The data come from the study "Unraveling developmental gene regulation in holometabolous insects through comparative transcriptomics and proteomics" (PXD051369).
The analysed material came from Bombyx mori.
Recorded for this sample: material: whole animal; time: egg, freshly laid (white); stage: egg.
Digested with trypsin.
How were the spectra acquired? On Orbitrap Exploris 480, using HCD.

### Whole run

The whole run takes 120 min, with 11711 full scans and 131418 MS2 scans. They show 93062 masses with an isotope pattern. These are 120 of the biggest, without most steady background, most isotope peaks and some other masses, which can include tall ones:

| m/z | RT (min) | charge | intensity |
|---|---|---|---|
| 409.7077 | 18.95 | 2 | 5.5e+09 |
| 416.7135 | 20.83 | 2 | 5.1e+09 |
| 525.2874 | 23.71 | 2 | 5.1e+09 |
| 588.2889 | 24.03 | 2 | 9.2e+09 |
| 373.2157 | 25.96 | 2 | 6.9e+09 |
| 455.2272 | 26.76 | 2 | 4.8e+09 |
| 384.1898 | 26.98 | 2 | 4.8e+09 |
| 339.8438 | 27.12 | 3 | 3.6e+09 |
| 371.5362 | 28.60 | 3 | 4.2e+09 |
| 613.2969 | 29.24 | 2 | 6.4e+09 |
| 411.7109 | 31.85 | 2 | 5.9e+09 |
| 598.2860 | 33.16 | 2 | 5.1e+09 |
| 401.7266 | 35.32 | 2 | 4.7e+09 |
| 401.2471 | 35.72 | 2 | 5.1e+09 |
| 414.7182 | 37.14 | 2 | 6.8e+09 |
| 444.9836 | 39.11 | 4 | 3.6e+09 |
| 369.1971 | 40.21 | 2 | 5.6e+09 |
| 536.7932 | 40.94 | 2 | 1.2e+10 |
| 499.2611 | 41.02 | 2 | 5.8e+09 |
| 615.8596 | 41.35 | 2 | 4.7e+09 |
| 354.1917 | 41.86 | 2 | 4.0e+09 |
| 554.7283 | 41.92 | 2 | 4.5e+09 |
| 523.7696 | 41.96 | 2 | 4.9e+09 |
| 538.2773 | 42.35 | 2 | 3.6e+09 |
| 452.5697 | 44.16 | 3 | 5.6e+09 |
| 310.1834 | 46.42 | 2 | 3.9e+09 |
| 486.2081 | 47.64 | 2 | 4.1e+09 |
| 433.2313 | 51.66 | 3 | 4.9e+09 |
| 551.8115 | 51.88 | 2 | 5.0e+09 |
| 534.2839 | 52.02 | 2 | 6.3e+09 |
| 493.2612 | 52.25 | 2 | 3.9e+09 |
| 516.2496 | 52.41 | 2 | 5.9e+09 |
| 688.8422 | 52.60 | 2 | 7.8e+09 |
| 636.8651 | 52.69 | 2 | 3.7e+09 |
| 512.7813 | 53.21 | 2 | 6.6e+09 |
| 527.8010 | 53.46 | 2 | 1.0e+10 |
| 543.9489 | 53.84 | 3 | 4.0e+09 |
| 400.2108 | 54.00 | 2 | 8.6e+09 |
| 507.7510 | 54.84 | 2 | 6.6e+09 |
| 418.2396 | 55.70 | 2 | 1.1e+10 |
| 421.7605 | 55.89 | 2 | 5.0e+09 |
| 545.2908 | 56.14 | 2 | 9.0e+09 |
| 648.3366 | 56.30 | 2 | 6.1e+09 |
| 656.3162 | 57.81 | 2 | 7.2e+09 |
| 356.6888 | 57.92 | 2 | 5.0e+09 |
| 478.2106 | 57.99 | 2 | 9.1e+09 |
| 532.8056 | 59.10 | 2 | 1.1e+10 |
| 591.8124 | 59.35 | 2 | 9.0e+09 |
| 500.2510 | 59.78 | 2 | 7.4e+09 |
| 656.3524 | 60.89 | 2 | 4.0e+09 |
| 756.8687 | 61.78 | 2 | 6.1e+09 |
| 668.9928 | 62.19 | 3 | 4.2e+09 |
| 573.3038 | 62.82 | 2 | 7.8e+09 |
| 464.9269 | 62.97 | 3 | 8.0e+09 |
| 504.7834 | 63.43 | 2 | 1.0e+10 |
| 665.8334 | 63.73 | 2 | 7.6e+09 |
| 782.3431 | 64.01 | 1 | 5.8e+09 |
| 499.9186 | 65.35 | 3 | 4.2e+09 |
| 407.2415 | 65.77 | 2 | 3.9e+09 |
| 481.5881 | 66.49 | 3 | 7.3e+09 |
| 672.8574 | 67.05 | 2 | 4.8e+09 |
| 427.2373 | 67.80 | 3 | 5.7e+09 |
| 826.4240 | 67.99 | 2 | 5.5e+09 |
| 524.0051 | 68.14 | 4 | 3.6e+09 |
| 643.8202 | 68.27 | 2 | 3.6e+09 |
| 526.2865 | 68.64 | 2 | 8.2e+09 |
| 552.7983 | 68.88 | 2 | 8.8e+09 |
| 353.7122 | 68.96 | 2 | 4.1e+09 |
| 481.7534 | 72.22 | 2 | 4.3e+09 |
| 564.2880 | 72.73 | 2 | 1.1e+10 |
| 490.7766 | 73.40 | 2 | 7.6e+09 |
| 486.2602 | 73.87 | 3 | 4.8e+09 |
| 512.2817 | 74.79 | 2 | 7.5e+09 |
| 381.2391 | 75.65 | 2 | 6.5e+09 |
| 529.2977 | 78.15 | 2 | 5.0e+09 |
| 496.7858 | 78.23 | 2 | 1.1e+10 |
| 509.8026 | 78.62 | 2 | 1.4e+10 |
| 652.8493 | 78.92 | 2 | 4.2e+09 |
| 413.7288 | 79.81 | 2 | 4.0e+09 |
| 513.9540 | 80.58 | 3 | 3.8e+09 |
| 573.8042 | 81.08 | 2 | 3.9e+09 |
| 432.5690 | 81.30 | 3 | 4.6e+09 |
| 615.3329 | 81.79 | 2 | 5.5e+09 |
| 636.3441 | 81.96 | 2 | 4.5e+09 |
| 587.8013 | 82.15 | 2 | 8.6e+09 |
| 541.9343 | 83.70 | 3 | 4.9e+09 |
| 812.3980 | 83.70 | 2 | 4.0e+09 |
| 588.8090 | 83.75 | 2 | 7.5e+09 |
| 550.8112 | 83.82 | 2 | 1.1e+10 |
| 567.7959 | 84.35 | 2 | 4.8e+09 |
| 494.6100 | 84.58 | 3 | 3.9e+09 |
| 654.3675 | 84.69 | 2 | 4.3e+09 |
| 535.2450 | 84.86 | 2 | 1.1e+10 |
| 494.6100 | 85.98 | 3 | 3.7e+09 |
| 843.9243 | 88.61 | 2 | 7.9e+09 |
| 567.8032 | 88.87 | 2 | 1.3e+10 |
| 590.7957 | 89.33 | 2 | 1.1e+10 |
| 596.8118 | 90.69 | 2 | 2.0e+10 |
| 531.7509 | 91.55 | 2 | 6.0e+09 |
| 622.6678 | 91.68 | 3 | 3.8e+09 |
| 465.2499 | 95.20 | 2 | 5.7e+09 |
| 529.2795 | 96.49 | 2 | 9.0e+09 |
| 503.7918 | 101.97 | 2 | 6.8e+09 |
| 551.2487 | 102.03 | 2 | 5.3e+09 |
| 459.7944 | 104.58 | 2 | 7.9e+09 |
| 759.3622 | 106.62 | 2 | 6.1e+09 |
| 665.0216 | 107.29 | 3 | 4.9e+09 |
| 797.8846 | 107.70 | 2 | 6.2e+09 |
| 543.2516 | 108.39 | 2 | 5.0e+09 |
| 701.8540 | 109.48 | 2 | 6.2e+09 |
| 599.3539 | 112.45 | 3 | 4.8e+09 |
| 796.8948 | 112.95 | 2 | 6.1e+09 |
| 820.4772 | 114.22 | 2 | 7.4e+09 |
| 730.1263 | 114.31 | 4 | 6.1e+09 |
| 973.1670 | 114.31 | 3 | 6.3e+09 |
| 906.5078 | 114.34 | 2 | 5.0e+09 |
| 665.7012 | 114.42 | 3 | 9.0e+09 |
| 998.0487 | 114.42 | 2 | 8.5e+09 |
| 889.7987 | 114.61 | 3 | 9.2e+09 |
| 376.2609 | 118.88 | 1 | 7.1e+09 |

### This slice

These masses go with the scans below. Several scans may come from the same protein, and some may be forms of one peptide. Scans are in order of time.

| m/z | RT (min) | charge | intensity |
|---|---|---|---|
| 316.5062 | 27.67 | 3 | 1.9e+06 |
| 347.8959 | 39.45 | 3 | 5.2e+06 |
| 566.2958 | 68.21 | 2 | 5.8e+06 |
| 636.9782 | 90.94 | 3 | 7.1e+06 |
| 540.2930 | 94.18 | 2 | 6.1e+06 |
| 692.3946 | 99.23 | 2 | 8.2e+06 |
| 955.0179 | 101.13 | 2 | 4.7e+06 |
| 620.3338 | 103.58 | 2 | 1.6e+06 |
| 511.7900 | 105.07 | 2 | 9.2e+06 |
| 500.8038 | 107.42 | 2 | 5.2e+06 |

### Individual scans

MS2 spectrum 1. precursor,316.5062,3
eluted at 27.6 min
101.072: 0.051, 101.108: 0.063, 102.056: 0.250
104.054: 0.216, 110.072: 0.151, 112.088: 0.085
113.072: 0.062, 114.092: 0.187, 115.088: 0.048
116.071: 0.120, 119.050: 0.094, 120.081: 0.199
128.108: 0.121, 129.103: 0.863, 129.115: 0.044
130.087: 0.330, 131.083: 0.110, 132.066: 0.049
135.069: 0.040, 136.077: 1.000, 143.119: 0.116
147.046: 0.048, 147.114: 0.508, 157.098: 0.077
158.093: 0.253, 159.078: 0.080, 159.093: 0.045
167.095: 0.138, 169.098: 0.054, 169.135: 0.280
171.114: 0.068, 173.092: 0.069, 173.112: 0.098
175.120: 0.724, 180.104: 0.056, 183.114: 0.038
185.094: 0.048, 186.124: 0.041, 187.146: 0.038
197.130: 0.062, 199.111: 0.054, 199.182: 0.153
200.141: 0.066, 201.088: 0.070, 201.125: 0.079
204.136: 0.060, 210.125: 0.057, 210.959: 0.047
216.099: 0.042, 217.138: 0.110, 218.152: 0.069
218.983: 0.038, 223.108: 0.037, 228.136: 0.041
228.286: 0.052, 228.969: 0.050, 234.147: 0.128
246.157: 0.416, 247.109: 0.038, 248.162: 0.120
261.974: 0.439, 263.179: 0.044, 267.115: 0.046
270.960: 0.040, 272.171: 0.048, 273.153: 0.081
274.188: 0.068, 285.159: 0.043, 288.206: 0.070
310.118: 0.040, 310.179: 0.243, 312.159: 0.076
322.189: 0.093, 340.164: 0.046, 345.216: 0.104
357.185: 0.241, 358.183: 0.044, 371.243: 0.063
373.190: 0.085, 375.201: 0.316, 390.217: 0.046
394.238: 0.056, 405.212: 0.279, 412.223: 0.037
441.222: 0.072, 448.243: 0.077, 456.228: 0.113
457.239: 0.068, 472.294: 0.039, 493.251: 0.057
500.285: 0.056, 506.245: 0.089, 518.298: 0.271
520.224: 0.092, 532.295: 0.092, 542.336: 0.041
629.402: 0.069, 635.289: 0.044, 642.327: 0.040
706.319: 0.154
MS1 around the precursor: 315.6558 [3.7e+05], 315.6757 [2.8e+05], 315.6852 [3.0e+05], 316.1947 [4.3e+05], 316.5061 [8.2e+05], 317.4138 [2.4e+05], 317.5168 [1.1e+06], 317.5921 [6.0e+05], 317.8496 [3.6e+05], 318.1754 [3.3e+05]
Matches: {"LKAEMEAR": "very high"}
Source protein: Myosin heavy chain 95F (A0A8R2LWN9)
Assigned peaks: 175.120 -> y1, 246.157 -> y2, 375.201 -> y3, 506.245 -> y4, 635.289 -> y5, 706.319 -> y6, 158.093 -> y1-NH3, 357.185 -> y3-H2O, 101.108 -> K immonium, 102.056 -> E immonium, 104.054 -> M immonium, 112.088 -> R-NH3 immonium, 129.115 -> R immonium

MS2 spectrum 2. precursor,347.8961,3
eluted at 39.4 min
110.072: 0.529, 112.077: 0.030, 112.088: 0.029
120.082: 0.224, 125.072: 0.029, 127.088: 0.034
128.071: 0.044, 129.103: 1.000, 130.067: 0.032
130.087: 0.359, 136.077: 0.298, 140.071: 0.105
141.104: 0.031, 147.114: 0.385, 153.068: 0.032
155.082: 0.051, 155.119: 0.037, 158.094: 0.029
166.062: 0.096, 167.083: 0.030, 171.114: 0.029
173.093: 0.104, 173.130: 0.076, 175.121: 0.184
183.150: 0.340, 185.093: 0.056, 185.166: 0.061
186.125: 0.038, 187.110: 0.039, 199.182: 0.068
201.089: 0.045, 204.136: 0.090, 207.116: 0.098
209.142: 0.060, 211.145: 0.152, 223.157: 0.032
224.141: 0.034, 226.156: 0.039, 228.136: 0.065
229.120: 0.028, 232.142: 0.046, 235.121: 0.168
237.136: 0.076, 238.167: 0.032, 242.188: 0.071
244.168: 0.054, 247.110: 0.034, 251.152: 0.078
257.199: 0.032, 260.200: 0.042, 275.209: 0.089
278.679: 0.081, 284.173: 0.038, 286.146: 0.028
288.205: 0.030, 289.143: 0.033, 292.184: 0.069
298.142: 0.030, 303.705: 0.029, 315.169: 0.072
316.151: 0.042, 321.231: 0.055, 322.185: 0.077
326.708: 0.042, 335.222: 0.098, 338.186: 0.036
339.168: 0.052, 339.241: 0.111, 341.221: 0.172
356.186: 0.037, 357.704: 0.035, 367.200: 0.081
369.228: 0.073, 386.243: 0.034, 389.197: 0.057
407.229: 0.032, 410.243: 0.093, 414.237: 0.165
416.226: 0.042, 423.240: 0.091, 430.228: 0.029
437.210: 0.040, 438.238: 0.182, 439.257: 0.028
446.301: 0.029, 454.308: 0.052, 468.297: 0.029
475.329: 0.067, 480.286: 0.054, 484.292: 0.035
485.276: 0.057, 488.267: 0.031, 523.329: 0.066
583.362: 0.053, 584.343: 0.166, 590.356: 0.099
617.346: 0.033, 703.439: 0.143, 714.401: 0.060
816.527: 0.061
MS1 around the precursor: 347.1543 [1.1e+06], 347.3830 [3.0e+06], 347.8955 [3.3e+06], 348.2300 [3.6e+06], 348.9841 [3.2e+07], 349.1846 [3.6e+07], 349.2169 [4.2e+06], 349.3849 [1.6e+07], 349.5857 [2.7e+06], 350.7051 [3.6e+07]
Matches: {"KPIIDSLKK": "very high"}
Source protein: PPM-type phosphatase domain-containing protein (A0A8R2LXC6)
Assigned peaks: 147.114 -> y1, 275.209 -> y2, 475.329 -> y4, 238.167 -> y4^2, 590.356 -> y5, 703.439 -> y6, 816.527 -> y7, 226.156 -> b2, 339.241 -> b3, 129.103 -> y1-H2O, 130.087 -> y1-NH3, 257.199 -> y2-H2O, 321.231 -> b3-H2O

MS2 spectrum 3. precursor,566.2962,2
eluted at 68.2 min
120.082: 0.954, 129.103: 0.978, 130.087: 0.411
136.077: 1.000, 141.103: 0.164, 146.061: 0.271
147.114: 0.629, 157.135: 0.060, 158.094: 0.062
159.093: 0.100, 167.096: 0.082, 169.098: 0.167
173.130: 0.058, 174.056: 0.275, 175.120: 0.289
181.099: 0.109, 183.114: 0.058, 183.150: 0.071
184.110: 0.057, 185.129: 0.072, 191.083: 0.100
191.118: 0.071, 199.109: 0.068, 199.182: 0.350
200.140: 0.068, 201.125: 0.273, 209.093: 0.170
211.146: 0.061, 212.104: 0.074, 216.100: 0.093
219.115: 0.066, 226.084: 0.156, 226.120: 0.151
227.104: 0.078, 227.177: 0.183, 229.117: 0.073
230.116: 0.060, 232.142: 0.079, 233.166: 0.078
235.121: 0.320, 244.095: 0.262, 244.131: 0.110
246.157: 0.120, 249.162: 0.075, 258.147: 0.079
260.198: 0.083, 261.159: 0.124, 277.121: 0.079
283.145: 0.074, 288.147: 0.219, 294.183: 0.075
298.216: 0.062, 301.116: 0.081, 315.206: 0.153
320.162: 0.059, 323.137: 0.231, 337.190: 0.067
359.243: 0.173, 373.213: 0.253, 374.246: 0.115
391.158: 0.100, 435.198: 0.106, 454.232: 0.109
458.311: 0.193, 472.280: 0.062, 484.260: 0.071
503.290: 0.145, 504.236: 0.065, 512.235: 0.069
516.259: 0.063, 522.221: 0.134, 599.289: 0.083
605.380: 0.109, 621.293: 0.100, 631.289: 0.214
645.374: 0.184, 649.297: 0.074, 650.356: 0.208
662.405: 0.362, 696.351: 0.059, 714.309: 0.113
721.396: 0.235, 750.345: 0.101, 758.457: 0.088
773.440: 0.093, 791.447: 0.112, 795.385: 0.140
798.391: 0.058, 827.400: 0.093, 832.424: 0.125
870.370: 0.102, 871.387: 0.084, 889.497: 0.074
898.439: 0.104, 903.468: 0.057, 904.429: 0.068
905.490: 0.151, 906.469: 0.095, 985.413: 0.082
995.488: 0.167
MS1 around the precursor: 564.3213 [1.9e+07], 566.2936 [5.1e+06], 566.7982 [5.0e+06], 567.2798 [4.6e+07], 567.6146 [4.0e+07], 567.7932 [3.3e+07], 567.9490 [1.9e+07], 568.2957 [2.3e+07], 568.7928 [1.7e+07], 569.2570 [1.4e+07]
Matches: {"EPNEGFVLAR": "very high"}
Source protein: Myosin heavy chain 95F (A0A8R2LWN9)
Assigned peaks: 175.120 -> y1, 246.157 -> y2, 359.243 -> y3, 458.311 -> y4, 605.380 -> y5, 662.405 -> y6, 791.447 -> y7, 905.490 -> y8, 227.104 -> b2, 158.094 -> y1-NH3, 645.374 -> y6-NH3, 773.440 -> y7-H2O, 209.093 -> b2-H2O, 323.137 -> b3-H2O, 199.109 -> a2, 301.116 -> NEG internal, 120.082 -> F immonium

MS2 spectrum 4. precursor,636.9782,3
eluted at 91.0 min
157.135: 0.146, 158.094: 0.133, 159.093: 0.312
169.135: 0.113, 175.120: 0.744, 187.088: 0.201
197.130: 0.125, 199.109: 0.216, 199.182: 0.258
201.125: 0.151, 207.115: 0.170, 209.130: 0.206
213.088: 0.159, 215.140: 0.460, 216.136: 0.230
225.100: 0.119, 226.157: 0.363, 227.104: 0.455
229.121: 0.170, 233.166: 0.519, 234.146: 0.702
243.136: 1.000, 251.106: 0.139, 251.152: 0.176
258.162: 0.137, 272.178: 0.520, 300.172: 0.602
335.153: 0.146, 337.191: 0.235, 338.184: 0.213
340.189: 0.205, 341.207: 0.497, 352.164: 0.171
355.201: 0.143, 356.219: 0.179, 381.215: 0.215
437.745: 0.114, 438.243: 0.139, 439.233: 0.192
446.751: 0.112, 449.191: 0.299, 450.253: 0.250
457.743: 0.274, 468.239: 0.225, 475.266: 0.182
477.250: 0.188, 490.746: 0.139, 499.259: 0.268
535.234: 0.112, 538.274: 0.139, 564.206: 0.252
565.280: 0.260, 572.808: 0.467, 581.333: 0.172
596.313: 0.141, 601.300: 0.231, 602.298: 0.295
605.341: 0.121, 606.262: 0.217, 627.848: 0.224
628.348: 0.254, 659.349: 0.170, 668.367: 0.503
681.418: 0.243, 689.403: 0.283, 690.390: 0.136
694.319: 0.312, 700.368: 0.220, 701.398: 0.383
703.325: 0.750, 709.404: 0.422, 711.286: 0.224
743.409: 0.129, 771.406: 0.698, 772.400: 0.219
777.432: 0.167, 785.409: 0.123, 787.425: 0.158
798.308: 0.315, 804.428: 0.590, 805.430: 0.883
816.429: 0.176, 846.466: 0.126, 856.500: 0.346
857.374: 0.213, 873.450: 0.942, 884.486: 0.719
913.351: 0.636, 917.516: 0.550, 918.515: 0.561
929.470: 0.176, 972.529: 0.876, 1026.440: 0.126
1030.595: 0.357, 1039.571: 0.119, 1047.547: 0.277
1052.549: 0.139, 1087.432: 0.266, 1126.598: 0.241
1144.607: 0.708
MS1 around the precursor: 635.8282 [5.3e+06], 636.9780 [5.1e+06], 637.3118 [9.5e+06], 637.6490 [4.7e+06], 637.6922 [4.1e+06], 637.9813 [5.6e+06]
Matches: {"GGLRDPILDDYEDFQR": "high"}
Source protein: Myosin heavy chain 95F (A0A8R2LWN9)
Assigned peaks: 175.120 -> y1, 450.253 -> y3, 565.280 -> y4, 694.319 -> y5, 857.374 -> y6, 1087.432 -> y8, 499.259 -> b5, 596.313 -> b6, 709.404 -> b7, 355.201 -> b7^2, 1052.549 -> b10, 158.094 -> y1-NH3
Another precursor seems to contribute: IEIIDTITQAR/2 at m/z 636.86, with 243.136 -> b2, 356.219 -> b3, 475.266 -> y4, 804.428 -> y7, 917.516 -> y8, 1030.595 -> y9

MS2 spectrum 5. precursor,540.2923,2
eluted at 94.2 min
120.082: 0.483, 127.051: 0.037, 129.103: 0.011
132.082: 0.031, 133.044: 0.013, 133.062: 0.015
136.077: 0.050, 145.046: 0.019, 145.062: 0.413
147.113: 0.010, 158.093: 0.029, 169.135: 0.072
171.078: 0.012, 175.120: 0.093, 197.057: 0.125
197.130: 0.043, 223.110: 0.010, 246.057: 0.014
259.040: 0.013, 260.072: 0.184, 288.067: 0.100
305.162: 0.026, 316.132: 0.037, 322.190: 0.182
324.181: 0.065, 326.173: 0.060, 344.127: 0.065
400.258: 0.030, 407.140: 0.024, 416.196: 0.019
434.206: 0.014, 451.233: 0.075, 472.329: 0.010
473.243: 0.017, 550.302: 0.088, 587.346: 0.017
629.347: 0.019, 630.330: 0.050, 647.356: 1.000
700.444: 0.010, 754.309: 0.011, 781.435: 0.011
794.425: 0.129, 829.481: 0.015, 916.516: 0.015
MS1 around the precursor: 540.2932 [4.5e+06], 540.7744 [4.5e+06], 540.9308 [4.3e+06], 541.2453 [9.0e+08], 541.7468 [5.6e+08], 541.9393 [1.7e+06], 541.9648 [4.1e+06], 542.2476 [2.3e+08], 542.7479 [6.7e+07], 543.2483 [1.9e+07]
Matches: {"YSELDALLR": "high"}
Source protein: Myosin heavy chain 95F (A0A8R2LWN9)
Assigned peaks: 175.120 -> y1, 472.329 -> y4, 587.346 -> y5, 700.444 -> y6, 829.481 -> y7, 916.516 -> y8, 158.093 -> y1-NH3, 223.110 -> a2, 136.077 -> Y immonium

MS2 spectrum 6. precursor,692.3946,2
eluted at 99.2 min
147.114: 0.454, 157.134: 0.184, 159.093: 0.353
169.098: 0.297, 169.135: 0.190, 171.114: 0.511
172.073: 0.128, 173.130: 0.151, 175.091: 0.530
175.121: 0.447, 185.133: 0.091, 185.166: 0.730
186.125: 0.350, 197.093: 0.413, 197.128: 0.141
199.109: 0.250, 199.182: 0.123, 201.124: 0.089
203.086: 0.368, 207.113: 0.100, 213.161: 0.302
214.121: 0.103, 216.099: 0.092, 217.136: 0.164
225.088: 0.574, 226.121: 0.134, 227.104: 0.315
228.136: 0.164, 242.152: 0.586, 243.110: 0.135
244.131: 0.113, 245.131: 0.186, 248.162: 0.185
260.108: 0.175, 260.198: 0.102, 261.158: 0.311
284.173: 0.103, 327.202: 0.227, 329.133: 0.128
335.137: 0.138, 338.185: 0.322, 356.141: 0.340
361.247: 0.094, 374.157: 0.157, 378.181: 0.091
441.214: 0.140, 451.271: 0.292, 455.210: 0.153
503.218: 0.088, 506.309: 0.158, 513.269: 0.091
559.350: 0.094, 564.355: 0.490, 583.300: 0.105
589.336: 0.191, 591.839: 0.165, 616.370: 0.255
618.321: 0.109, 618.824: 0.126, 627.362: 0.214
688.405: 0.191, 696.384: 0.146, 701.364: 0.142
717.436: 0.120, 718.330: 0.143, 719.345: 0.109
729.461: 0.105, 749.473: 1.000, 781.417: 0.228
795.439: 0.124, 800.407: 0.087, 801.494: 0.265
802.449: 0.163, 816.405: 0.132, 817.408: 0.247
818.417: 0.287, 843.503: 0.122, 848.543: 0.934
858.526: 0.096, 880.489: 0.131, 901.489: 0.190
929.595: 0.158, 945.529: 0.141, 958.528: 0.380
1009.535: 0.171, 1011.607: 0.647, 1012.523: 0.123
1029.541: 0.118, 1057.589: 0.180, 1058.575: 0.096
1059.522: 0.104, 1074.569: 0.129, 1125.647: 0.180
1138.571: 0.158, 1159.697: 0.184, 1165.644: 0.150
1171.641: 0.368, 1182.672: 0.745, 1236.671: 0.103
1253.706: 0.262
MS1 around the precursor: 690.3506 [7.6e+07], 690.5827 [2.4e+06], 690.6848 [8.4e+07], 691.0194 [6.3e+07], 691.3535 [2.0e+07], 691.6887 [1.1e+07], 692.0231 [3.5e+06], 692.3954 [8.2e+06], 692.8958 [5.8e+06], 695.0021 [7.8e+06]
Matches: {"VINVDNLGGLELK": "high"}
Source protein: TGF-beta family profile domain-containing protein (A0A8R1WLT1)
Assigned peaks: 147.114 -> y1, 260.198 -> y2, 559.350 -> y5, 616.370 -> y6, 729.461 -> y7, 843.503 -> y8, 958.528 -> y9, 1057.589 -> y10, 1171.641 -> y11, 213.161 -> b2, 327.202 -> b3, 185.166 -> a2

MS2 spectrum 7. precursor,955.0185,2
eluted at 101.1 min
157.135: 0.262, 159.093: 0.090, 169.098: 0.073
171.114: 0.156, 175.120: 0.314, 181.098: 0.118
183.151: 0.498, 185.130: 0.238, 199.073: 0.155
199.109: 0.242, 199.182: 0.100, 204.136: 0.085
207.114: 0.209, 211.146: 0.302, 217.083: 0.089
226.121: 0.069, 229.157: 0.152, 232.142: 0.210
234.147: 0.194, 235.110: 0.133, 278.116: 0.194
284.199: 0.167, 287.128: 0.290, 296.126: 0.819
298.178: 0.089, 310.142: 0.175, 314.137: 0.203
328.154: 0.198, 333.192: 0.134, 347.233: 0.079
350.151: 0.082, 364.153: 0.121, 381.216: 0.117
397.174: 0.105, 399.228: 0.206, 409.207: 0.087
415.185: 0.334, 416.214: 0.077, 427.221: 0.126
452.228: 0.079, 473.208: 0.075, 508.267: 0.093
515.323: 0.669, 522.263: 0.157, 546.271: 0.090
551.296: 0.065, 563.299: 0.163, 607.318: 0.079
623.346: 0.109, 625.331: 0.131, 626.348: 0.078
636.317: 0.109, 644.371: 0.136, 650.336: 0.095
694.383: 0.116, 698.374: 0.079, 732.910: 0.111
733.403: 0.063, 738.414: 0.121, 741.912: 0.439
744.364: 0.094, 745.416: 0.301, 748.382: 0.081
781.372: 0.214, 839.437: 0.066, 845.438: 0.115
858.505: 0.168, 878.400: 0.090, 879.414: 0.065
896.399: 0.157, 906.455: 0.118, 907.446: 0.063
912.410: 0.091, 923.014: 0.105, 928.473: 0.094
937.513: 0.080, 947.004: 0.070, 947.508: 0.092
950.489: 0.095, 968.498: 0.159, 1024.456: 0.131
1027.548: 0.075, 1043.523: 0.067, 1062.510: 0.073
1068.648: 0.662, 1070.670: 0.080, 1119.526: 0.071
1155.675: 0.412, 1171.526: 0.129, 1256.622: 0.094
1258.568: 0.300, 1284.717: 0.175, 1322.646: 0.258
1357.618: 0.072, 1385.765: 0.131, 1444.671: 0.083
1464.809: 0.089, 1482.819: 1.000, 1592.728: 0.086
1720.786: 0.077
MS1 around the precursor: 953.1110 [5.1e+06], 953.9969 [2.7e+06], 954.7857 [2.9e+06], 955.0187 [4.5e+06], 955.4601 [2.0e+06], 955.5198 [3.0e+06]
Matches: {"ESPLPTESPLLTEPALSK": "very high"}
Source protein: PPM-type phosphatase domain-containing protein (A0A8R2LXC6)
Assigned peaks: 234.147 -> y2, 347.233 -> y3, 515.323 -> y5, 644.371 -> y6, 745.416 -> y7, 858.505 -> y8, 1068.648 -> y10, 1155.675 -> y11, 1284.717 -> y12, 1385.765 -> y13, 1482.819 -> y14, 741.912 -> y14^2, 217.083 -> b2, 314.137 -> b3, 427.221 -> b4, 625.331 -> b6, 1464.809 -> y14-H2O, 732.910 -> y14-H2O^2, 733.403 -> y14-NH3^2, 199.073 -> b2-H2O, 296.126 -> b3-H2O, 409.207 -> b4-H2O, 607.318 -> b6-H2O, 399.228 -> a4, 298.178 -> SPL internal, 310.142 -> PTE-H2O internal, 328.154 -> PTE internal, 415.185 -> PTES internal

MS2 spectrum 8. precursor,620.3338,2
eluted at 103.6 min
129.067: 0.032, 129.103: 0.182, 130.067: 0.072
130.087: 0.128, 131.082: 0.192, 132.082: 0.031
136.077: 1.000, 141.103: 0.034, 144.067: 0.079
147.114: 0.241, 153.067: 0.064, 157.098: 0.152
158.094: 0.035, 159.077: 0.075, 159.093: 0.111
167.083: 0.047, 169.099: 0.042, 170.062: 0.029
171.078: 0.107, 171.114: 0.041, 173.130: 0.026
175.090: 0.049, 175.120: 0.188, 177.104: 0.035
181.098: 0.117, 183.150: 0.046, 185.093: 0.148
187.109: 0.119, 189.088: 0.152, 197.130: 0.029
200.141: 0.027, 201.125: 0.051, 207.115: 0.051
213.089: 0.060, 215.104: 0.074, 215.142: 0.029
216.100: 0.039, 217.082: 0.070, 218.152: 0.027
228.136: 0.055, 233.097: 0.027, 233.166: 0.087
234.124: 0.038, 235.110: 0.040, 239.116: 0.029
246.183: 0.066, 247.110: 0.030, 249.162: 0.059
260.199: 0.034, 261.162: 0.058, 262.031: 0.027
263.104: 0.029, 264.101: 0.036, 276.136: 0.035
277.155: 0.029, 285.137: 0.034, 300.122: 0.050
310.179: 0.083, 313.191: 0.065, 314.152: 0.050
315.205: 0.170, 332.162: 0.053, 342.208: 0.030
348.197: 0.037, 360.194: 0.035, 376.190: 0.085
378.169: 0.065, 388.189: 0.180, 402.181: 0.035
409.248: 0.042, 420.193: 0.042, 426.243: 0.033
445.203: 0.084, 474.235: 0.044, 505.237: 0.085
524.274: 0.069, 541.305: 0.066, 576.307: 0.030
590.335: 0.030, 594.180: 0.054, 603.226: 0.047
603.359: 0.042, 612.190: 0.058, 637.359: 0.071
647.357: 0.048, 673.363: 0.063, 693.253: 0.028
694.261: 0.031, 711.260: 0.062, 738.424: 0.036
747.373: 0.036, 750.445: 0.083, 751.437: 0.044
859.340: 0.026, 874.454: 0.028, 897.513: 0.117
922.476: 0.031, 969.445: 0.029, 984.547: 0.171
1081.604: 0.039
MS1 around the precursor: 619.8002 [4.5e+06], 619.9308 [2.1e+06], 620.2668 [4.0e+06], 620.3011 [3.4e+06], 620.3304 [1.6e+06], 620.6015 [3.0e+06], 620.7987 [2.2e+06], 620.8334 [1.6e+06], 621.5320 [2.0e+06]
Matches: {"SAPSFLLDVYK": "high"}
Source protein: TGF-beta family profile domain-containing protein (A0A8R1WLT1)
Assigned peaks: 147.114 -> y1, 310.179 -> y2, 409.248 -> y3, 524.274 -> y4, 637.359 -> y5, 750.445 -> y6, 897.513 -> y7, 984.547 -> y8, 1081.604 -> y9, 541.305 -> y9^2, 159.077 -> b2, 129.103 -> y1-H2O, 130.087 -> y1-NH3, 131.082 -> a2, 228.136 -> a3, 314.152 -> PSF-H2O internal, 332.162 -> PSF internal, 342.208 -> LLD internal, 348.197 -> SFL internal, 378.169 -> DVY internal, 673.363 -> PSFLLD internal, 136.077 -> Y immonium

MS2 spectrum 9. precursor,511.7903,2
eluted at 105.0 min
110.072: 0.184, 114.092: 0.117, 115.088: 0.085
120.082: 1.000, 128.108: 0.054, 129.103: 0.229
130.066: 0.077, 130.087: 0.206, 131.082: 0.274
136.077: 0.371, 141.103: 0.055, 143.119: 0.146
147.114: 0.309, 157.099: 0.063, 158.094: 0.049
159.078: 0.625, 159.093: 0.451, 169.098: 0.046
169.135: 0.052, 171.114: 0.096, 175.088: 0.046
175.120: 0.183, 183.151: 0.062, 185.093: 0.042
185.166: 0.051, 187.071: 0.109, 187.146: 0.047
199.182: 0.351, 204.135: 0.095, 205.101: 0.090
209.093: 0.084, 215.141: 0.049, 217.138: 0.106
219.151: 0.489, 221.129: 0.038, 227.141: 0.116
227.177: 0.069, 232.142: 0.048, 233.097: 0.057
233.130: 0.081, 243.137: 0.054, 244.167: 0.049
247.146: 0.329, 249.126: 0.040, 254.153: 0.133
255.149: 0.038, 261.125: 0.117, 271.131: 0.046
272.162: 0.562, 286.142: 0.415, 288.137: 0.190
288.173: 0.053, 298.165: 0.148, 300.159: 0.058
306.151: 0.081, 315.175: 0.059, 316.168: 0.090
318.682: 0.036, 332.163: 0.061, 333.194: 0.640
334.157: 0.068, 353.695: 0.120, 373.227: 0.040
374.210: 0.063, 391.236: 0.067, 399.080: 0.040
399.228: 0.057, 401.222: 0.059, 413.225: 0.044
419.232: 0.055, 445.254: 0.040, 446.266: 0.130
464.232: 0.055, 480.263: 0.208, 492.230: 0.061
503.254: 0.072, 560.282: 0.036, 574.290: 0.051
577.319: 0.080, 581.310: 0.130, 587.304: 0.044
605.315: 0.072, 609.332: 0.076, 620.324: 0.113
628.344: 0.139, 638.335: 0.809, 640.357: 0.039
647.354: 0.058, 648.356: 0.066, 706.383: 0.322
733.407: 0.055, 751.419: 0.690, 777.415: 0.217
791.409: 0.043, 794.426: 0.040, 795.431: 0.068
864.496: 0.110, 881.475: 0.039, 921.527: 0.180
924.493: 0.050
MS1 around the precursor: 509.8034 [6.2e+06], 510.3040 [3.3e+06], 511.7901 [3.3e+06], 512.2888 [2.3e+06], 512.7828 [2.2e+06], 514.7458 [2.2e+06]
Matches: {"TGLLGTFWK": "very high"}
Source protein: Protein kish (A0A8R2AJ96)
Assigned peaks: 147.114 -> y1, 333.194 -> y2, 480.263 -> y3, 581.310 -> y4, 638.335 -> y5, 751.419 -> y6, 864.496 -> y7, 921.527 -> y8, 159.078 -> b2, 272.162 -> b3, 129.103 -> y1-H2O, 130.087 -> y1-NH3, 316.168 -> y2-NH3, 620.324 -> y5-H2O, 733.407 -> y6-H2O, 254.153 -> b3-H2O, 131.082 -> a2, 244.167 -> a3, 143.119 -> GL-CO internal, 171.114 -> GL internal, 199.182 -> LL-CO internal, 221.129 -> TF-CO internal, 227.177 -> LL internal, 249.126 -> TF internal, 334.157 -> FW internal, 419.232 -> LGTF internal, 492.230 -> GTFW internal, 120.082 -> F immonium, 159.093 -> W immonium

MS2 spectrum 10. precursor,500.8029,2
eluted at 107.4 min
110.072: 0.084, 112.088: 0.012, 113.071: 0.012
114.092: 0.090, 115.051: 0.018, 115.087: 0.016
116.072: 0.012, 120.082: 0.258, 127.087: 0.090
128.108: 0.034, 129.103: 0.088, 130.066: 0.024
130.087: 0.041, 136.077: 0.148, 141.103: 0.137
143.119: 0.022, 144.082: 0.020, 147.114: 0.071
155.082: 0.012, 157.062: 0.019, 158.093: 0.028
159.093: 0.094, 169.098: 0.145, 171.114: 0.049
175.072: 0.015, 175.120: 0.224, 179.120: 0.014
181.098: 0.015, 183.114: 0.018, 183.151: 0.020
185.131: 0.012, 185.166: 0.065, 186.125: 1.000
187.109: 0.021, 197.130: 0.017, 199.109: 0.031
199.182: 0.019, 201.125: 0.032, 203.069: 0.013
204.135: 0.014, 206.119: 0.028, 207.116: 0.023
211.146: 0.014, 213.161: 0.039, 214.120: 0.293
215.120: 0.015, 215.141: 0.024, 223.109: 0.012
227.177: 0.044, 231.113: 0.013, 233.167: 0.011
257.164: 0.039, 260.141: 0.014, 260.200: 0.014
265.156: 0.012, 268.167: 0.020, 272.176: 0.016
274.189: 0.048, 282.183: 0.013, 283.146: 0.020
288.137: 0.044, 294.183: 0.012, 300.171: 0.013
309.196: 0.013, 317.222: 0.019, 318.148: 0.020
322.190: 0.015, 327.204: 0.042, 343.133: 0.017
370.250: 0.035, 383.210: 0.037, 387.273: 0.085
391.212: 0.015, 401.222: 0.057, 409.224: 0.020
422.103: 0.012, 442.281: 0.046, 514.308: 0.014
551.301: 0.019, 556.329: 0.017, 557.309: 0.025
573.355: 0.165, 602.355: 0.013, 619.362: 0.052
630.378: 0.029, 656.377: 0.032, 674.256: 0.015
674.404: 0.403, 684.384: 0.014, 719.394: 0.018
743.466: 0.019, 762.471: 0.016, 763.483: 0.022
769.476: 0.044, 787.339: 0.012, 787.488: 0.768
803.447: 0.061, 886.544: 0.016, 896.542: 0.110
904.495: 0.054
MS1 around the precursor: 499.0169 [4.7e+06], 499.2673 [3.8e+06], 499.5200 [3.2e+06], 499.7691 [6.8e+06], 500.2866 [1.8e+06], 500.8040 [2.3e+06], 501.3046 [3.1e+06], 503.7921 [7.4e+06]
Matches: {"NVLTWLVR": "very high"}
Source protein: Myosin heavy chain 95F (A0A8R2LWN9)
Assigned peaks: 175.120 -> y1, 274.189 -> y2, 387.273 -> y3, 573.355 -> y4, 674.404 -> y5, 787.488 -> y6, 214.120 -> b2, 327.204 -> b3, 158.093 -> y1-NH3, 257.164 -> y2-NH3, 370.250 -> y3-NH3, 556.329 -> y4-NH3, 769.476 -> y6-H2O, 309.196 -> b3-H2O, 186.125 -> a2, 185.166 -> VL-CO internal, 197.130 -> LT-H2O internal, 213.161 -> VL internal, 215.141 -> LT internal, 260.141 -> TW-CO internal, 272.176 -> WL-CO internal, 288.137 -> TW internal, 300.171 -> WL internal, 383.210 -> LTW-H2O internal, 401.222 -> LTW internal, 514.308 -> LTWL internal, 112.088 -> R-NH3 immonium, 159.093 -> W immonium

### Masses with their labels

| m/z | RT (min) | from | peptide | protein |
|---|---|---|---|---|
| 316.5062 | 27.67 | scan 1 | LKAEMEAR | Myosin heavy chain 95F (A0A8R2LWN9) |
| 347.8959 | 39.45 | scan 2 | KPIIDSLKK | PPM-type phosphatase domain-containing protein (A0A8R2LXC6) |
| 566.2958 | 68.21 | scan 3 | EPNEGFVLAR | Myosin heavy chain 95F (A0A8R2LWN9) |
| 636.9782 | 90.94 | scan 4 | GGLRDPILDDYEDFQR | Myosin heavy chain 95F (A0A8R2LWN9) |
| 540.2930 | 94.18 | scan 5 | YSELDALLR | Myosin heavy chain 95F (A0A8R2LWN9) |
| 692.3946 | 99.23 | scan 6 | VINVDNLGGLELK | TGF-beta family profile domain-containing protein (A0A8R1WLT1) |
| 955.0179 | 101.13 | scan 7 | ESPLPTESPLLTEPALSK | PPM-type phosphatase domain-containing protein (A0A8R2LXC6) |
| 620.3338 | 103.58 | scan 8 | SAPSFLLDVYK | TGF-beta family profile domain-containing protein (A0A8R1WLT1) |
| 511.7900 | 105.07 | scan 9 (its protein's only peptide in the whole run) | TGLLGTFWK | Protein kish (A0A8R2AJ96) (rests on one peptide) |
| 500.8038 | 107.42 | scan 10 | NVLTWLVR | Myosin heavy chain 95F (A0A8R2LWN9) |

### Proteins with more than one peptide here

- Scans 1, 3, 4, 5 and 10: 5 peptides of Myosin heavy chain 95F (A0A8R2LWN9). These scans cover residues 12-21, 305-320, 760-768, 780-787 and 957-964 of its 1233 residues.
- Scans 2 and 7: 2 peptides of PPM-type phosphatase domain-containing protein (A0A8R2LXC6). These scans cover residues 1130-1147 and 1875-1883 of its 1915 residues.
- Scans 6 and 8: 2 peptides of TGF-beta family profile domain-containing protein (A0A8R1WLT1). These scans cover residues 74-84 and 180-192 of its 416 residues.